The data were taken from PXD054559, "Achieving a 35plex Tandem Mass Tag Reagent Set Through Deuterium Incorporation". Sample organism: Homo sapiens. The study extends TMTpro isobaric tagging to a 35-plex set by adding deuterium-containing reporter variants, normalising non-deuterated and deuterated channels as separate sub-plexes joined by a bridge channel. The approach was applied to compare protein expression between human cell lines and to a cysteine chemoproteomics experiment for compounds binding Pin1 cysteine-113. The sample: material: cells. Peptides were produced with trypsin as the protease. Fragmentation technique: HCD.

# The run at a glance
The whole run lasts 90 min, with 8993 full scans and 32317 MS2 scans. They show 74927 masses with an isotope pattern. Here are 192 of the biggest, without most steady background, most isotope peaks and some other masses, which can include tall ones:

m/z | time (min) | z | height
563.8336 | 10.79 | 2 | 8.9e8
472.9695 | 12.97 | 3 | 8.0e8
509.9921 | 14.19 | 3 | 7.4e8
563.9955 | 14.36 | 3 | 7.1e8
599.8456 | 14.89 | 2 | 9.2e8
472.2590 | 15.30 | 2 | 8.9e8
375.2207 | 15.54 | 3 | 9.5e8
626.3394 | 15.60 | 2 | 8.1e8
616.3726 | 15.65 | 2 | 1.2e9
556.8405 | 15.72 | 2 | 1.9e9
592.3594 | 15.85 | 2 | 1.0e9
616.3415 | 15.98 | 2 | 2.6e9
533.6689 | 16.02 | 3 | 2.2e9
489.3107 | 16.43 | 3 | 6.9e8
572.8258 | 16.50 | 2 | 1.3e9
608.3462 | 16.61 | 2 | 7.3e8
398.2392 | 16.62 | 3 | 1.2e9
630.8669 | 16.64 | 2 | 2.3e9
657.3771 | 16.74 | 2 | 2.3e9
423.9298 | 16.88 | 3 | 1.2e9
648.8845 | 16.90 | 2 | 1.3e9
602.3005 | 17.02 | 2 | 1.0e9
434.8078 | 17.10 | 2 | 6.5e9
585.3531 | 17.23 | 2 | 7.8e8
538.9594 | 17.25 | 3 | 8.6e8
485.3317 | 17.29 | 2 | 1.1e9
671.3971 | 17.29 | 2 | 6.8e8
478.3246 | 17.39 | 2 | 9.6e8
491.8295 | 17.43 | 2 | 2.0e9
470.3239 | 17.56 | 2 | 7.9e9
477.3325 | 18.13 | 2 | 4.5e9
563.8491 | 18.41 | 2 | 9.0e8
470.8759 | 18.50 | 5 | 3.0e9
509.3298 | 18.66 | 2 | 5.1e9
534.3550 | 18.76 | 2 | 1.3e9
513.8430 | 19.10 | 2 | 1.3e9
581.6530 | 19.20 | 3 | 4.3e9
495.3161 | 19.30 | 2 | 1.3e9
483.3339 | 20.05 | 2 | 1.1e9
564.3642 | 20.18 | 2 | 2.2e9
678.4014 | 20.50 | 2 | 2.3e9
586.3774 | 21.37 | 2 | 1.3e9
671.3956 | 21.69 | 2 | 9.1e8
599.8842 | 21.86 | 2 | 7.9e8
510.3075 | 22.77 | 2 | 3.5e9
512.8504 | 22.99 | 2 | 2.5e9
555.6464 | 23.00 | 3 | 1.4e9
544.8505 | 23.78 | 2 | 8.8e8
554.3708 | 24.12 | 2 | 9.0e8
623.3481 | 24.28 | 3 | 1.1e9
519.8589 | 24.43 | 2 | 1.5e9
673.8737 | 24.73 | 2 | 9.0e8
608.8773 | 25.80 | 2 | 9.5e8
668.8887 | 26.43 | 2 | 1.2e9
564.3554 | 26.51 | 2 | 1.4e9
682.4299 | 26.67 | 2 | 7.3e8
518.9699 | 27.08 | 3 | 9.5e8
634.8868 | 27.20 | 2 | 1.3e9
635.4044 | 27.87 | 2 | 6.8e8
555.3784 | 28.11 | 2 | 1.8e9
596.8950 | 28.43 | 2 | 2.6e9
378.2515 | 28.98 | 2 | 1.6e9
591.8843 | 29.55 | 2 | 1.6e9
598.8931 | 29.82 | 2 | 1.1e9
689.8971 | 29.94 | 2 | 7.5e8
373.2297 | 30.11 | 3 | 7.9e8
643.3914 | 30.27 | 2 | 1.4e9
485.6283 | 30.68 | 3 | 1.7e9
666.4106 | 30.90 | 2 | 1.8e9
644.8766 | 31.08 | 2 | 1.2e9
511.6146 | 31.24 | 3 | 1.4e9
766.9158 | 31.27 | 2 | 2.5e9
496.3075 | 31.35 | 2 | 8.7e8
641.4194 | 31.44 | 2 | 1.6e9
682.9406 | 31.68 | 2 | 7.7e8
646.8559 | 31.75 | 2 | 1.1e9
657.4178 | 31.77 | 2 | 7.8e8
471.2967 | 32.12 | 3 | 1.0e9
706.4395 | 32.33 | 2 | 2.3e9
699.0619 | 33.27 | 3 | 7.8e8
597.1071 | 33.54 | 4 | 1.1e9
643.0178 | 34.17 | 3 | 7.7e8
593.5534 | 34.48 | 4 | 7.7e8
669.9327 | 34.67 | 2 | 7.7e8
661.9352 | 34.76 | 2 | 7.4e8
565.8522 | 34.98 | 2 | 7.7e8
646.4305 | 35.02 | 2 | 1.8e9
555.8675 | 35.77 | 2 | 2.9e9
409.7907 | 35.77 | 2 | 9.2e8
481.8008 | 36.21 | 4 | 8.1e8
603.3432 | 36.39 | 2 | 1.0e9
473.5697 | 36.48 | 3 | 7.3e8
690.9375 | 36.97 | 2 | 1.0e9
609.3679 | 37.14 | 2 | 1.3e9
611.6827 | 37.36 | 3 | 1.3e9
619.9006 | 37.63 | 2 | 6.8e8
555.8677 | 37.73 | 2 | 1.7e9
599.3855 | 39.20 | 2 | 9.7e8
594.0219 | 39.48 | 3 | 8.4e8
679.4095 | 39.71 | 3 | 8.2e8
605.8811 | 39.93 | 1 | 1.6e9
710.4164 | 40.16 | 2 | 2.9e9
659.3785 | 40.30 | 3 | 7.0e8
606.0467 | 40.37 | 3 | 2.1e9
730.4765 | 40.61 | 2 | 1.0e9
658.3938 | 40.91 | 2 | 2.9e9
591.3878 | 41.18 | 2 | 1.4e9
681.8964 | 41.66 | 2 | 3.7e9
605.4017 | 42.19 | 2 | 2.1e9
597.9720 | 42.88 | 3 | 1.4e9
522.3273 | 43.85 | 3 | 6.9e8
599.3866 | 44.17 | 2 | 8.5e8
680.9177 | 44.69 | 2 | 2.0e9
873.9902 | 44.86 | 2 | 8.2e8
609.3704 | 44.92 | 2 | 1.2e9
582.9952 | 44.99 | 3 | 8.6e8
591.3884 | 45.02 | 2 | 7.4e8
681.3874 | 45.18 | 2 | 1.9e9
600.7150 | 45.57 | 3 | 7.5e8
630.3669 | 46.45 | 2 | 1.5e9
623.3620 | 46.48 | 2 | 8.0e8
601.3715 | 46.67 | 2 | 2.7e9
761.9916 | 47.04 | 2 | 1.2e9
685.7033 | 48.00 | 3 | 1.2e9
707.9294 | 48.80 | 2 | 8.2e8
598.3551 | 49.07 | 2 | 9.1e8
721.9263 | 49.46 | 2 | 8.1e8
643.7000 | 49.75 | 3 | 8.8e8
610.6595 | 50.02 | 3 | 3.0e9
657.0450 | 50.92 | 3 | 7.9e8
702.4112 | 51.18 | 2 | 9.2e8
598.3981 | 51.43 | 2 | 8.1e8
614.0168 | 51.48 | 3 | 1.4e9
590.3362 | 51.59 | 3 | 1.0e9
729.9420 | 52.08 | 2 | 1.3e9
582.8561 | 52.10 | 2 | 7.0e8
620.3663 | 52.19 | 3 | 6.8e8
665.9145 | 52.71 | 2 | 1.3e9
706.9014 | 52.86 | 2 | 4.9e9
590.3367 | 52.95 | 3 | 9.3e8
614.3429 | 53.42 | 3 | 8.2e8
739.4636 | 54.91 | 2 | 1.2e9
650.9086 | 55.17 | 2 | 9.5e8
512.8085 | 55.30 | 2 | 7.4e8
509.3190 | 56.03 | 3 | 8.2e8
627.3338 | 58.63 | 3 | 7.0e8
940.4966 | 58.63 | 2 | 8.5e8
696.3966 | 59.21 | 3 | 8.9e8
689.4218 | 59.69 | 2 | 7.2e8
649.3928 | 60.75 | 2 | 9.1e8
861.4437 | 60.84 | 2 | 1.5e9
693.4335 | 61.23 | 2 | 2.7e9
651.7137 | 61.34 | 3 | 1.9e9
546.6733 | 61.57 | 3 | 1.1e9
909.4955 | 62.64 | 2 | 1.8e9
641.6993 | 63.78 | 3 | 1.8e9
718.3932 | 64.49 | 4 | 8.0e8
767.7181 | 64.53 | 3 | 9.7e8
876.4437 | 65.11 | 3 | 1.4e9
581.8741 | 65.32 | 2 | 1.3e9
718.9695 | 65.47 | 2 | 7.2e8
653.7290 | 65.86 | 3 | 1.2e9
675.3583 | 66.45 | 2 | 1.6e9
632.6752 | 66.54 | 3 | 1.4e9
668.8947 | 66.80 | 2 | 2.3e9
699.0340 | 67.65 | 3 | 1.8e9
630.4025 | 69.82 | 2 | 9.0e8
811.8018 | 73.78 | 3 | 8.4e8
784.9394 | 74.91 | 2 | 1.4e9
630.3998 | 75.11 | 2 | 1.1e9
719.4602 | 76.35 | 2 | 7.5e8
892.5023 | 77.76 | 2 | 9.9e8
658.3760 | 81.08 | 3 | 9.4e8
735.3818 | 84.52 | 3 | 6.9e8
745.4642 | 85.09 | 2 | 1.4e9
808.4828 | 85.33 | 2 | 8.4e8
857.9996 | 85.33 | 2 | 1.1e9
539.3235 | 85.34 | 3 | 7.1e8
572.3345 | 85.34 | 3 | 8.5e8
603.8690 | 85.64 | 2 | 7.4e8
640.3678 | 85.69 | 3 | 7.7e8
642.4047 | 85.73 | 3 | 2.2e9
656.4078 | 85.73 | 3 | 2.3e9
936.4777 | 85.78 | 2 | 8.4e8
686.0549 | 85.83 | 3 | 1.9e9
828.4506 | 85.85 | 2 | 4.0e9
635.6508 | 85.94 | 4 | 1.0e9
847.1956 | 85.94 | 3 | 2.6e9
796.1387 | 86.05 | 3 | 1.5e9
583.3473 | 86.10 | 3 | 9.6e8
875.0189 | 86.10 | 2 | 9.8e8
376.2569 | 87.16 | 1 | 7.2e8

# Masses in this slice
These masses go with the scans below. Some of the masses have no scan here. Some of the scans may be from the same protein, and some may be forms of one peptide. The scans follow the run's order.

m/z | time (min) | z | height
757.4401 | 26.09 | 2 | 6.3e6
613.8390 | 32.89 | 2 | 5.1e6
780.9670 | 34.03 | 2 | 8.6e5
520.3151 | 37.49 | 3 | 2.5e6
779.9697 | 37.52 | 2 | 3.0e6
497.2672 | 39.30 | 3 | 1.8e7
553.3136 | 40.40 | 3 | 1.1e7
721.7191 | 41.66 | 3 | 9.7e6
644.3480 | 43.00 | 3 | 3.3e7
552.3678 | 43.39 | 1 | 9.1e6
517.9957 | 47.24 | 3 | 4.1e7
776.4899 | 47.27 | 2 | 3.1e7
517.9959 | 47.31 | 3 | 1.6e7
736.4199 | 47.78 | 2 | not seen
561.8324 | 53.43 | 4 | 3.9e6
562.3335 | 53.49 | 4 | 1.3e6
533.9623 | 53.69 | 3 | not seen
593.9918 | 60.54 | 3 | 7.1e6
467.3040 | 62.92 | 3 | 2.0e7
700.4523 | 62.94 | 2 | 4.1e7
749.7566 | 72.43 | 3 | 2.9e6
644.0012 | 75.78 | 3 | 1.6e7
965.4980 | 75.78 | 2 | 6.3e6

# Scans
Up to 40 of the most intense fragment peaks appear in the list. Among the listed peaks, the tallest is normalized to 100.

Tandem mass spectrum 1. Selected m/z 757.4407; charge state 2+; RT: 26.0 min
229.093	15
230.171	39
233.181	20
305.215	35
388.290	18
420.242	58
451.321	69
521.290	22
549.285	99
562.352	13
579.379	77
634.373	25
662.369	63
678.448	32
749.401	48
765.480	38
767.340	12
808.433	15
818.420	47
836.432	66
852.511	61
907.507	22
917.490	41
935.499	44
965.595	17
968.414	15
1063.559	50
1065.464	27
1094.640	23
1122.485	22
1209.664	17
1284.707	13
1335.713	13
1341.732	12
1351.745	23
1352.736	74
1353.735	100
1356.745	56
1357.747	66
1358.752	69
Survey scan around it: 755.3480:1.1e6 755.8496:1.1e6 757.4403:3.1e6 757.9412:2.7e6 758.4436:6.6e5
What it could be: {"[TMTpro]-DEISSVQK[TMTpro]": "99%"}
Protein: Glutamine and serine-rich protein 1 (QSER1, Q2KHR3)
Explained peaks:
| m/z | ion |
|---|---|
| 549.285 | b2 |
| 579.379 | y2 |
| 451.321 | y1 |
| 836.432 | b5 |
| 662.369 | b3 |
| 852.511 | y5 |
| 420.242 | b1 |
| 1063.559 | b7 |
| 749.401 | b4 |
| 818.420 | b5-H2O |
| 935.499 | b6 |
| 917.490 | b6-H2O |
| 765.480 | y4 |
| 305.215 | cleaved tag |
| 678.448 | y3 |
| 634.373 | a3 |
| 1094.640 | y7 |
| 907.507 | a6 |
| 521.290 | a2 |
| 965.595 | y6 |
| 808.433 | a5 |
| 562.352 | y2-NH3 |

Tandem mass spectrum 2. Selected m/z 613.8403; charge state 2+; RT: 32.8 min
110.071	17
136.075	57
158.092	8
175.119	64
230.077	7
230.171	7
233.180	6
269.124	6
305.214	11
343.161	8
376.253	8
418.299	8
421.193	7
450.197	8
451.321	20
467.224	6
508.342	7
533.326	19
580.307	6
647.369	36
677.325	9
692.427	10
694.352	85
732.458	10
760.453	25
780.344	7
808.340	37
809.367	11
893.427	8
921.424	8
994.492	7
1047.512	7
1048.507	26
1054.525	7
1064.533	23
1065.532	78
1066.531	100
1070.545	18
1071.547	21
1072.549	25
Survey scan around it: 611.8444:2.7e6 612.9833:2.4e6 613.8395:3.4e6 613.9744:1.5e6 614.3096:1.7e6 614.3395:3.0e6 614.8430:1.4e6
What it could be: {"[TMTpro]-IDNLYER": "99%"}
Protein: SLIT-ROBO Rho GTPase-activating protein 1 (SRGAP1, Q7Z6B7)
Explained peaks:
| m/z | ion |
|---|---|
| 694.352 | y5 |
| 175.119 | y1 |
| 136.075 | imm. Y |
| 647.369 | b3 |
| 760.453 | b4 |
| 533.326 | b2 |
| 305.214 | cleaved tag |
| 732.458 | a4 |
| 677.325 | y5-NH3 |
| 450.197 | y3-NH3 |
| 343.161 | int DNL |
| 158.092 | y1-NH3 |
| 418.299 | b1 |
| 230.077 | int DN |
| 467.224 | y3 |
| 580.307 | y4 |

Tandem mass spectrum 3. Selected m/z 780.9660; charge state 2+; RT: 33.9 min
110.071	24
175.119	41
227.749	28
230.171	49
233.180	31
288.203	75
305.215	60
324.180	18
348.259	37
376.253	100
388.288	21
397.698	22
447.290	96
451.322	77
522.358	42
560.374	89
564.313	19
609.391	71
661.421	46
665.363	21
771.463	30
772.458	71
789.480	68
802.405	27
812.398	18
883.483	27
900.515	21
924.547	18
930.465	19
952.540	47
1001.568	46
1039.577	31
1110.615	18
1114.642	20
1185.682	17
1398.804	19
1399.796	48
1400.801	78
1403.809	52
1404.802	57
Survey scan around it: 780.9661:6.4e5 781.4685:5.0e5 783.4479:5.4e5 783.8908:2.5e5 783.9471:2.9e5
What it could be: {"[TMTpro]-AALTQYSAK[TMTpro]": "99%"}
Protein: SRC kinase signaling inhibitor 1 (SRCIN1, Q9C0H9)
Explained peaks:
| m/z | ion |
|---|---|
| 376.253 | b1 |
| 447.290 | b2 |
| 560.374 | b3 |
| 451.322 | y1 |
| 609.391 | y3 |
| 772.458 | y4 |
| 789.480 | b5 |
| 305.215 | cleaved tag |
| 952.540 | b6 |
| 1001.568 | y6 |
| 661.421 | b4 |
| 522.358 | y2 |
| 348.259 | a1 |
| 1039.577 | b7 |
| 771.463 | b5-H2O |
| 883.483 | y5-NH3 |
| 900.515 | y5 |
| 1114.642 | y7 |
| 1110.615 | b8 |
| 924.547 | a6 |
| 1185.682 | y8 |

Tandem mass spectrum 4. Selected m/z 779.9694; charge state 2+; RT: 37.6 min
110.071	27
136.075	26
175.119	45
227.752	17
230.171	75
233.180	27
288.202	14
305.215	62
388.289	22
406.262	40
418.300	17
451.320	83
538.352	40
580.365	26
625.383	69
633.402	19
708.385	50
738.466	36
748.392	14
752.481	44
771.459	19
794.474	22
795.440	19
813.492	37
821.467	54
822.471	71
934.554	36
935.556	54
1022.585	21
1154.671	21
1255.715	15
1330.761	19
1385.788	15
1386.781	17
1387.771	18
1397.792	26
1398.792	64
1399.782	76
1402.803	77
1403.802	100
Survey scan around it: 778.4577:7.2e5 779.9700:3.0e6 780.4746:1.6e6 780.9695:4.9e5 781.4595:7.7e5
What it could be: {"[TMTpro]-TTSNLLSSK[TMTpro]": "99%"}
Protein: Serine/threonine-protein kinase LMTK2 (LMTK2, Q8IWU2)
Explained peaks:
| m/z | ion |
|---|---|
| 451.320 | y1 |
| 625.383 | y3 |
| 305.215 | cleaved tag |
| 821.467 | b5 |
| 708.385 | b4 |
| 538.352 | y2 |
| 406.262 | b1 |
| 738.466 | y4 |
| 934.554 | b6 |
| 771.459 | prec-NH3 2+ |

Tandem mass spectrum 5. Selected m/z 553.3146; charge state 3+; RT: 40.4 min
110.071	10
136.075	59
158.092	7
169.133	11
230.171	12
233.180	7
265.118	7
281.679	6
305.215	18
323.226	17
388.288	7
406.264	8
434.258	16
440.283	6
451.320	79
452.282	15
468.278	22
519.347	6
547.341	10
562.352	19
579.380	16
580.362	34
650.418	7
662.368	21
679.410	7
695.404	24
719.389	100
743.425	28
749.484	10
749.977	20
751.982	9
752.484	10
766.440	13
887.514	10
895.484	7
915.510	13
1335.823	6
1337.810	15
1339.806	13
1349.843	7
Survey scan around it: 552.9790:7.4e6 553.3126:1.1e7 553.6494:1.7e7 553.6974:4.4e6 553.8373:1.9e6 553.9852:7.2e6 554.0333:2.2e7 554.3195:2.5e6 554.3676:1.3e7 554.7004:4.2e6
What it could be: {"[TMTpro]-ELDGPVYEK[TMTpro]": "99%"}
Protein: SLIT-ROBO Rho GTPase-activating protein 1 (SRGAP1, Q7Z6B7)
Explained peaks:
| m/z | ion |
|---|---|
| 719.389 | b4 |
| 451.320 | y1 |
| 136.075 | imm. Y |
| 580.362 | y2 |
| 743.425 | y3 |
| 662.368 | b3 |
| 562.352 | y2-H2O |
| 305.215 | cleaved tag |
| 434.258 | b1 |
| 915.510 | b6 |
| 547.341 | b2 |
| 887.514 | a6 |
| 406.264 | a1 |
| 519.347 | a2 |
| 281.679 | y2-H2O 2+ |

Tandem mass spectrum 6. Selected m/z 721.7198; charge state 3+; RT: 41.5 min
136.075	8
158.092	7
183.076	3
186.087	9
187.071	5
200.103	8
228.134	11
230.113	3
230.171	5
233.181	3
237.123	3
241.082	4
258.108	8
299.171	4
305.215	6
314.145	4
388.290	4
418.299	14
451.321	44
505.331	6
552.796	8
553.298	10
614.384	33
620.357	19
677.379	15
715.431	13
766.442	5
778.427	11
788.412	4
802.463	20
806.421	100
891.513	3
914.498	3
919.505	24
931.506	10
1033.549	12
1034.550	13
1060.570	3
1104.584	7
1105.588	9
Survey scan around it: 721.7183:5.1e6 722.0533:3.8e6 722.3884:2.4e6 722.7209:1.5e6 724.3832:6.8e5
What it could be: {"[TMTpro]-LSDGEINAQESTYK[TMTpro]": "99%"}
Protein: Glutamine and serine-rich protein 1 (QSER1, Q2KHR3)
Explained peaks:
| m/z | ion |
|---|---|
| 806.421 | b5 |
| 451.321 | y1 |
| 614.384 | y2 |
| 919.505 | b6 |
| 802.463 | y4 |
| 620.357 | b3 |
| 677.379 | b4 |
| 418.299 | b1 |
| 715.431 | y3 |
| 1034.550 | b7 isotope |
| 1033.549 | b7 |
| 228.134 | int IN |
| 778.427 | a5 |
| 931.506 | y5 |
| 186.087 | int NA |
| 1105.588 | b8 isotope |
| 136.075 | imm. Y |
| 200.103 | int AQ |
| 258.108 | int QE |
| 1104.584 | b8 |
| 158.092 | int NA-CO |
| 505.331 | b2 |
| 305.215 | cleaved tag |
| 187.071 | int GE |
| 299.171 | int INA |
| 314.145 | int NAQ |
| 788.412 | b5-H2O |
| 891.513 | a6 |
| 230.113 | int QE-CO |

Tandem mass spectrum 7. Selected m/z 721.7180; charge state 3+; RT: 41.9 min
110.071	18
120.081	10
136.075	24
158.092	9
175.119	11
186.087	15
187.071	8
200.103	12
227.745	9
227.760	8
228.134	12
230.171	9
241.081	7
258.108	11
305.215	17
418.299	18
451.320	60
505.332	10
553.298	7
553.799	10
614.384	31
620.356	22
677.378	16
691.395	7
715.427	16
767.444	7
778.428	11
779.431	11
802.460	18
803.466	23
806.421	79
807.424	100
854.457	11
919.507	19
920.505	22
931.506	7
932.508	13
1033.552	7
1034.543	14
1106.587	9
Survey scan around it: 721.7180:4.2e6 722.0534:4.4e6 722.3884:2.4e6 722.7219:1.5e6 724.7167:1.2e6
The same precursor as scan 6 and at about the same time. Recurring here: that scan's b5, b6, b7, y1, y2, y3, y4 and y5.
What it could be: {"[TMTpro]-LSDGEINAQESTYK[TMTpro]": "99%"}
Protein: Glutamine and serine-rich protein 1 (QSER1, Q2KHR3)
Explained peaks:
| m/z | ion |
|---|---|
| 806.421 | b5 |
| 451.320 | y1 |
| 614.384 | y2 |
| 136.075 | imm. Y |
| 920.505 | b6 isotope |
| 620.356 | b3 |
| 919.507 | b6 |
| 418.299 | b1 |
| 802.460 | y4 |
| 305.215 | cleaved tag |
| 715.427 | y3 |
| 677.378 | b4 |
| 186.087 | int NA |
| 200.103 | int AQ |
| 228.134 | int IN |
| 258.108 | int QE |
| 778.428 | a5 |
| 505.332 | b2 |
| 158.092 | int NA-CO |
| 187.071 | int GE |
| 931.506 | y5 |
| 1033.552 | b7 |

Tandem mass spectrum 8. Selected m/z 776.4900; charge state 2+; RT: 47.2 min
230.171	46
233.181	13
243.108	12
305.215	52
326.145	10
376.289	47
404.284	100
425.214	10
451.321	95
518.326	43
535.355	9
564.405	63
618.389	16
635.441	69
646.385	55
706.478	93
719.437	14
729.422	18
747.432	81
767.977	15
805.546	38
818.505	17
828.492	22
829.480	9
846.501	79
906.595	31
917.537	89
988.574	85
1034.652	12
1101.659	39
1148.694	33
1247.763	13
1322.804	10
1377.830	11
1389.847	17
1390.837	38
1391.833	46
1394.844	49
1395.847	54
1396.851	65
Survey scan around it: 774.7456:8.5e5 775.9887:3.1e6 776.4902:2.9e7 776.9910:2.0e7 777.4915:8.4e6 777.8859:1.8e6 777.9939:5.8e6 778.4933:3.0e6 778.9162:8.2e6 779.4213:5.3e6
What it could be: {"[TMTpro]-VNQTVAALK[TMTpro]": "99%"}
Protein: Ribonuclease H2 subunit B (RNASEH2B, Q5TBB1)
Explained peaks:
| m/z | ion |
|---|---|
| 404.284 | b1 |
| 451.321 | y1 |
| 706.478 | y4 |
| 917.537 | b6 |
| 988.574 | b7 |
| 747.432 | b4 |
| 846.501 | b5 |
| 635.441 | y3 |
| 564.405 | y2 |
| 646.385 | b3 |
| 305.215 | cleaved tag |
| 376.289 | a1 |
| 518.326 | b2 |
| 1101.659 | b8 |
| 805.546 | y5 |
| 1148.694 | y8 |
| 906.595 | y6 |
| 828.492 | b5-H2O |
| 729.422 | b4-H2O |
| 818.505 | a5 |
| 618.389 | a3 |
| 767.977 | prec-NH3 2+ |
| 719.437 | a4 |
| 243.108 | int NQ |
| 1034.652 | y7 |
| 829.480 | b5-NH3 |

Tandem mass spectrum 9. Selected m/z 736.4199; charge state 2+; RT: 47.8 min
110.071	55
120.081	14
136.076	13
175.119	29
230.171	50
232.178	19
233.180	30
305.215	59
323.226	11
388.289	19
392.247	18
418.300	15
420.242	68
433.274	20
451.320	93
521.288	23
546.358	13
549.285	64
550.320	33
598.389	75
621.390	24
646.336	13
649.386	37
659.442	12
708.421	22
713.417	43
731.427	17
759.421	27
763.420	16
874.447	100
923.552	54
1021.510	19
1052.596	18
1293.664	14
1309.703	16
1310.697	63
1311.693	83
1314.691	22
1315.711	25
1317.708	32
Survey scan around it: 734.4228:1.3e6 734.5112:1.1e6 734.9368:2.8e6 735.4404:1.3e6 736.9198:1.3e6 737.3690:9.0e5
What it could be: {"[TMTpro]-DPEIDFK[TMTpro]": "45%", "[TMTpro]-DEPIDFK[TMTpro]": "30%"}
These differ by one swap of neighbours.
Protein: Serine/threonine-protein kinase LMTK2 (LMTK2, Q8IWU2), if the peptide is right
Explained peaks, assuming the first:
| m/z | ion |
|---|---|
| 874.447 | b5 |
| 451.320 | y1 |
| 598.389 | y2 |
| 420.242 | b1 |
| 305.215 | cleaved tag |
| 713.417 | y3 |
| 759.421 | b4 |
| 1021.510 | b6 |
| 392.247 | a1 |
| 1052.596 | y6 |
| 731.427 | a4 |
| 120.081 | imm. F |
| 646.336 | b3 |

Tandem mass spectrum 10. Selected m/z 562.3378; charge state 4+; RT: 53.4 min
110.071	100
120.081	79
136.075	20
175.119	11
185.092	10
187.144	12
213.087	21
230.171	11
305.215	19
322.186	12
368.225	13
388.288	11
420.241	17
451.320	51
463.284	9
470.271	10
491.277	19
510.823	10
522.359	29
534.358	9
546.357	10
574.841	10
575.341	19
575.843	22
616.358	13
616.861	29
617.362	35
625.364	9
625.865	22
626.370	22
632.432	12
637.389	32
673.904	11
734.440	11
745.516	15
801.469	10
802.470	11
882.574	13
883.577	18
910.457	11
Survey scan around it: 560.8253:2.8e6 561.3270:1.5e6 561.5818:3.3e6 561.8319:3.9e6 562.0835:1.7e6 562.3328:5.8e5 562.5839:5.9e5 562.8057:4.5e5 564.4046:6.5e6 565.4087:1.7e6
What it could be: {"[TMTpro]-TIIIHHETIFPDAK[TMTpro] picked at isotope +3": "90%"}
Protein: SLIT-ROBO Rho GTPase-activating protein 1 (SRGAP1, Q7Z6B7)
Explained peaks:
| m/z | ion |
|---|---|
| 110.071 | imm. H |
| 120.081 | imm. F |
| 451.320 | y1 |
| 617.362 | b8-H2O 2+ 2nd isotope |
| 637.389 | y3 |
| 522.359 | y2 |
| 616.861 | b8-H2O 2+ isotope |
| 626.370 | b8 2+ 2nd isotope |
| 625.865 | b8 2+ isotope |
| 575.843 | b7 2+ 2nd isotope |
| 213.087 | int PD |
| 575.341 | b7 2+ isotope |
| 305.215 | cleaved tag |
| 883.577 | b5 isotope |
| 745.516 | b4 |
| 616.358 | b8-H2O 2+ |
| 882.574 | b5 |
| 632.432 | b3 |
| 734.440 | y4 |
| 185.092 | int PD-CO |
| 574.841 | b7 2+ |
| 625.364 | b8 2+ |

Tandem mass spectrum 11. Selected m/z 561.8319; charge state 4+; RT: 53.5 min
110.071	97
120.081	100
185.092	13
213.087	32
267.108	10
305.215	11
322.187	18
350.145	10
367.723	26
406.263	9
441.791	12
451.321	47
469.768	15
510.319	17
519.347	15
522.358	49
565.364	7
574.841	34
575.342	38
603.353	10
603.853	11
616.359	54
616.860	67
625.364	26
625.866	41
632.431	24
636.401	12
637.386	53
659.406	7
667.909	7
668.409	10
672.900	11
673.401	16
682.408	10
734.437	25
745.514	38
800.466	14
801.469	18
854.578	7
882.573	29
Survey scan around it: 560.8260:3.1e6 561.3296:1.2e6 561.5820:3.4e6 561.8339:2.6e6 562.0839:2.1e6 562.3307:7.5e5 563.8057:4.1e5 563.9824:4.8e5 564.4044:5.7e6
What it could be: {"[TMTpro]-TIIIHHETIFPDAK[TMTpro] picked at isotope +1": "99%"}
Protein: SLIT-ROBO Rho GTPase-activating protein 1 (SRGAP1, Q7Z6B7)
Explained peaks:
| m/z | ion |
|---|---|
| 120.081 | imm. F |
| 110.071 | imm. H |
| 616.860 | b8-H2O 2+ isotope |
| 616.359 | b8-H2O 2+ |
| 637.386 | y3 |
| 522.358 | y2 |
| 451.321 | y1 |
| 625.866 | b8 2+ isotope |
| 745.514 | b4 |
| 575.342 | b7 2+ isotope |
| 574.841 | b7 2+ |
| 213.087 | int PD |
| 882.573 | b5 |
| 625.364 | b8 2+ |
| 367.723 | y4 2+ |
| 734.437 | y4 |
| 632.431 | b3 |
| 510.319 | b6 2+ |
| 673.401 | b9-H2O 2+ isotope |
| 519.347 | b2 |
| 185.092 | int PD-CO |
| 441.791 | b5 2+ |
| 672.900 | b9-H2O 2+ |
| 305.215 | cleaved tag |
| 267.108 | int HE |
| 406.263 | b1 |
| 854.578 | a5 |

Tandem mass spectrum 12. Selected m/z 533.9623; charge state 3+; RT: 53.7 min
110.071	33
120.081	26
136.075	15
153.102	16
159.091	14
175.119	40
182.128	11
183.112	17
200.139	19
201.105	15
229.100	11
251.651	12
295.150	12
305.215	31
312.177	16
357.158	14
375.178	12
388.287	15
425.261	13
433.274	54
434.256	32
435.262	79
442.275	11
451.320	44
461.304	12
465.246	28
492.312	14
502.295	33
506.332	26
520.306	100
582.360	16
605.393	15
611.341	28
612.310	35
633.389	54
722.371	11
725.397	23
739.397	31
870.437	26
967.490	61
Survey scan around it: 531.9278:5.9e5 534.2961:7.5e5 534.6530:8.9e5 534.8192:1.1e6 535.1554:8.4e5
What it could be: {"[TMTpro]-QSLPMQWLHR": "99%"}
Protein: E3 ubiquitin-protein ligase listerin (LTN1, O94822)
Explained peaks:
| m/z | ion |
|---|---|
| 520.306 | b2 |
| 967.490 | y7 |
| 433.274 | b1 |
| 633.389 | b3 |
| 175.119 | y1 |
| 502.295 | b2-H2O |
| 110.071 | imm. H |
| 739.397 | y5 |
| 305.215 | cleaved tag |
| 611.341 | y4 |
| 870.437 | y6 |
| 312.177 | y2 |
| 201.105 | int PM-CO |
| 605.393 | a3 |
| 492.312 | a2 |
| 159.091 | imm. W |
| 357.158 | int PMQ |
| 425.261 | y3 |
| 295.150 | y2-NH3 |
| 722.371 | y5-NH3 |
| 229.100 | int PM |

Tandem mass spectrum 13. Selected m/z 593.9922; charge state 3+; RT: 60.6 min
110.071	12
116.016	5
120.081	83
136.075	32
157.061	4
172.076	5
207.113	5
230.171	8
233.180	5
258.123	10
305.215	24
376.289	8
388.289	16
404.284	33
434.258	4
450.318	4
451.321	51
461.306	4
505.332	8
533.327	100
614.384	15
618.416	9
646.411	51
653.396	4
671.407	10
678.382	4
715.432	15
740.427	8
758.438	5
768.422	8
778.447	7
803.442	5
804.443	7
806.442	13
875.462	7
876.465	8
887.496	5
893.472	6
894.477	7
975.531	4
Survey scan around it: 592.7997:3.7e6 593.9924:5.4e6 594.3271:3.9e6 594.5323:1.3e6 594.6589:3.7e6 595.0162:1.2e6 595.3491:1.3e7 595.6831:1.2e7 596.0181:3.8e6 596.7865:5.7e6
What it could be: {"[TMTpro]-VELC[Carbamidomethyl]SFS[Dehydrated]GYK[TMTpro]": "70%", "[TMTpro]-VELC[Carbamidomethyl]S[Dehydrated]FSGYK[TMTpro]": "10%"}
The doubt is over which residue is modified.
Protein: Large ribosomal subunit protein eL24 (RPL24, P83731), if the peptide is right
Explained peaks, assuming the first:
| m/z | ion |
|---|---|
| 533.327 | b2 |
| 120.081 | imm. F |
| 451.321 | y1 |
| 646.411 | b3 |
| 404.284 | b1 |
| 136.075 | imm. Y |
| 305.215 | cleaved tag |
| 614.384 | y2 |
| 806.442 | b4 |
| 671.407 | y3 |
| 618.416 | a3 |
| 505.332 | a2 |
| 740.427 | y4 |
| 376.289 | a1 |
| 876.465 | b5-H2O isotope |
| 875.462 | b5-H2O |
| 778.447 | a4 |
| 893.472 | b5 |
| 887.496 | y5 |
| 653.396 | y3-H2O |

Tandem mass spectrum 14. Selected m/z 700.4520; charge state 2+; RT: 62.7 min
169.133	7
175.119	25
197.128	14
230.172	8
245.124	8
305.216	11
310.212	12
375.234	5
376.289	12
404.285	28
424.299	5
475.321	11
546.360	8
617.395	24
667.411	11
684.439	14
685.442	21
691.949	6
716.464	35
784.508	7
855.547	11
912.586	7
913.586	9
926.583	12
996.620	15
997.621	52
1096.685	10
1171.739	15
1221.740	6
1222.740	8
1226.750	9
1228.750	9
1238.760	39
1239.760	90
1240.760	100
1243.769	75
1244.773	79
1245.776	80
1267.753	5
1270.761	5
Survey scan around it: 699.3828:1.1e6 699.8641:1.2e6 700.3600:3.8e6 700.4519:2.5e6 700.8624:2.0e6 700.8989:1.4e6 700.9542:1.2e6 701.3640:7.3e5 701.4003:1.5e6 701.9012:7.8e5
What it could be: {"[TMTpro]-VAAAVPVIISR": "99%"}
Protein: Dr1-associated corepressor (DRAP1, Q14919)
Explained peaks:
| m/z | ion |
|---|---|
| 716.464 | b5 |
| 404.285 | b1 |
| 175.119 | y1 |
| 617.395 | b4 |
| 996.620 | y10 |
| 684.439 | y6 |
| 376.289 | a1 |
| 310.212 | int PVI |
| 475.321 | b2 |
| 305.216 | cleaved tag |
| 667.411 | y6-NH3 |
| 546.360 | b3 |
| 245.124 | y2-NH3 |
| 912.586 | b7 |
| 691.949 | prec-NH3 2+ |
| 375.234 | y3 |

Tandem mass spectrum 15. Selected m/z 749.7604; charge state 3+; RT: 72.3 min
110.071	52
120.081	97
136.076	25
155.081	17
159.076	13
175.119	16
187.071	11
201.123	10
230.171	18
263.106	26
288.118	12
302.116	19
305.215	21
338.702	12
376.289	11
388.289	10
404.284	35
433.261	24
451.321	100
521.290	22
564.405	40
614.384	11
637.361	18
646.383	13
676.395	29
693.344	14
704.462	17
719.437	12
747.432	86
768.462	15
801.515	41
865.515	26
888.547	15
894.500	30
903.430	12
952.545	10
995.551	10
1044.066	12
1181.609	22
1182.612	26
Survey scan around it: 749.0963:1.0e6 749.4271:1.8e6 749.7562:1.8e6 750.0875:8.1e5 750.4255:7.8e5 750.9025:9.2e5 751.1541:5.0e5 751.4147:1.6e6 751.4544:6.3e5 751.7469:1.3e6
What it could be: not identified

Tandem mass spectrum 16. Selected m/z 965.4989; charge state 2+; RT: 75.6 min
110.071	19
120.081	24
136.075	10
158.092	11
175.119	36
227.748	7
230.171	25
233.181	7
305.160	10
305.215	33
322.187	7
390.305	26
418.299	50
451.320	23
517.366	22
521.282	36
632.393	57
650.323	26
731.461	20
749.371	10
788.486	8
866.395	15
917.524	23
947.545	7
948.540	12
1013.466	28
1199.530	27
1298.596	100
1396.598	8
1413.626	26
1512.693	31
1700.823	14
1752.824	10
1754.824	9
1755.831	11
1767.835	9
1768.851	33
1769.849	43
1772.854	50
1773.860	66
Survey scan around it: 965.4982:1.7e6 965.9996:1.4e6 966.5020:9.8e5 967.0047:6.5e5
What it could be: {"[TMTpro]-LVDVGEFSEEAQFR": "99%"}
Protein: DNA polymerase epsilon catalytic subunit A (POLE, Q07864)
Explained peaks:
| m/z | ion |
|---|---|
| 1298.596 | y11 |
| 632.393 | b3 |
| 418.299 | b1 |
| 175.119 | y1 |
| 521.282 | y4 |
| 305.215 | cleaved tag |
| 1512.693 | y13 |
| 1013.466 | y8 |
| 1199.530 | y10 |
| 650.323 | y5 |
| 390.305 | a1 |
| 1413.626 | y12 |
| 120.081 | imm. F |
| 917.524 | b6 |
| 517.366 | b2 |
| 731.461 | b4 |
| 866.395 | y7 |
| 158.092 | y1-NH3 |
| 305.160 | y2-NH3 |
| 788.486 | b5 |
| 1396.598 | y12-NH3 |
| 322.187 | y2 |

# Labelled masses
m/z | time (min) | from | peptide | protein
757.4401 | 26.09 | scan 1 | [TMTpro]-DEISSVQK[TMTpro] | QSER1
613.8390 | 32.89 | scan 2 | [TMTpro]-IDNLYER | SRGAP1
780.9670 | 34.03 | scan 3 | [TMTpro]-AALTQYSAK[TMTpro] | SRCIN1
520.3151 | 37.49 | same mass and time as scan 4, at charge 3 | [TMTpro]-TTSNLLSSK[TMTpro] | LMTK2
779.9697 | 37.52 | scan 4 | [TMTpro]-TTSNLLSSK[TMTpro] | LMTK2
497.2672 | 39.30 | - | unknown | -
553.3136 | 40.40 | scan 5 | [TMTpro]-ELDGPVYEK[TMTpro] | SRGAP1
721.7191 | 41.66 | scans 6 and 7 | [TMTpro]-LSDGEINAQESTYK[TMTpro] | QSER1
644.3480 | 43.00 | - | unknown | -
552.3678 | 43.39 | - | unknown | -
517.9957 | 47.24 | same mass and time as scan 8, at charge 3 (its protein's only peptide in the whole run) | [TMTpro]-VNQTVAALK[TMTpro] | RNASEH2B (rests on one peptide)
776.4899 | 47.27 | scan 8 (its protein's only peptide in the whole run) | [TMTpro]-VNQTVAALK[TMTpro] | RNASEH2B (rests on one peptide)
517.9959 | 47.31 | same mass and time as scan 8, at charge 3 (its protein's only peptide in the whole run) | [TMTpro]-VNQTVAALK[TMTpro] | RNASEH2B (rests on one peptide)
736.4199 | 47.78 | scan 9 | [TMTpro]-DPEIDFK[TMTpro] (only a guess) | LMTK2, if the peptide is right
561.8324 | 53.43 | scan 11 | [TMTpro]-TIIIHHETIFPDAK[TMTpro] picked at isotope +1 | SRGAP1
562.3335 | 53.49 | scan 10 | [TMTpro]-TIIIHHETIFPDAK[TMTpro] picked at isotope +3 | SRGAP1
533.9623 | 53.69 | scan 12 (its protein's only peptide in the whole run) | [TMTpro]-QSLPMQWLHR | LTN1 (rests on one peptide)
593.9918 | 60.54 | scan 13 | [TMTpro]-VELC[Carbamidomethyl]SFS[Dehydrated]GYK[TMTpro] (uncertain) | RPL24, if the peptide is right
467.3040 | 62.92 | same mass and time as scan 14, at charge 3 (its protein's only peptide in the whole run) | [TMTpro]-VAAAVPVIISR | DRAP1 (rests on one peptide)
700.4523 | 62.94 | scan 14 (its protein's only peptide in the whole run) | [TMTpro]-VAAAVPVIISR | DRAP1 (rests on one peptide)
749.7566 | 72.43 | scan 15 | unknown | -
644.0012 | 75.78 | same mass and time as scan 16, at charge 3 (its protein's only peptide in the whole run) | [TMTpro]-LVDVGEFSEEAQFR | POLE (rests on one peptide)
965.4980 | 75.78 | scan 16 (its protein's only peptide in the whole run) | [TMTpro]-LVDVGEFSEEAQFR | POLE (rests on one peptide)

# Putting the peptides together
- Scans 1, 6 and 7: 2 peptides of Glutamine and serine-rich protein 1 (QSER1, Q2KHR3). These scans cover residues 585-598 and 1688-1695 of its 1735 residues.
- Scans 2, 5, 10 and 11: 3 peptides of SLIT-ROBO Rho GTPase-activating protein 1 (SRGAP1, Q7Z6B7). These scans cover residues 606-612 and 685-707 of its 1085 residues.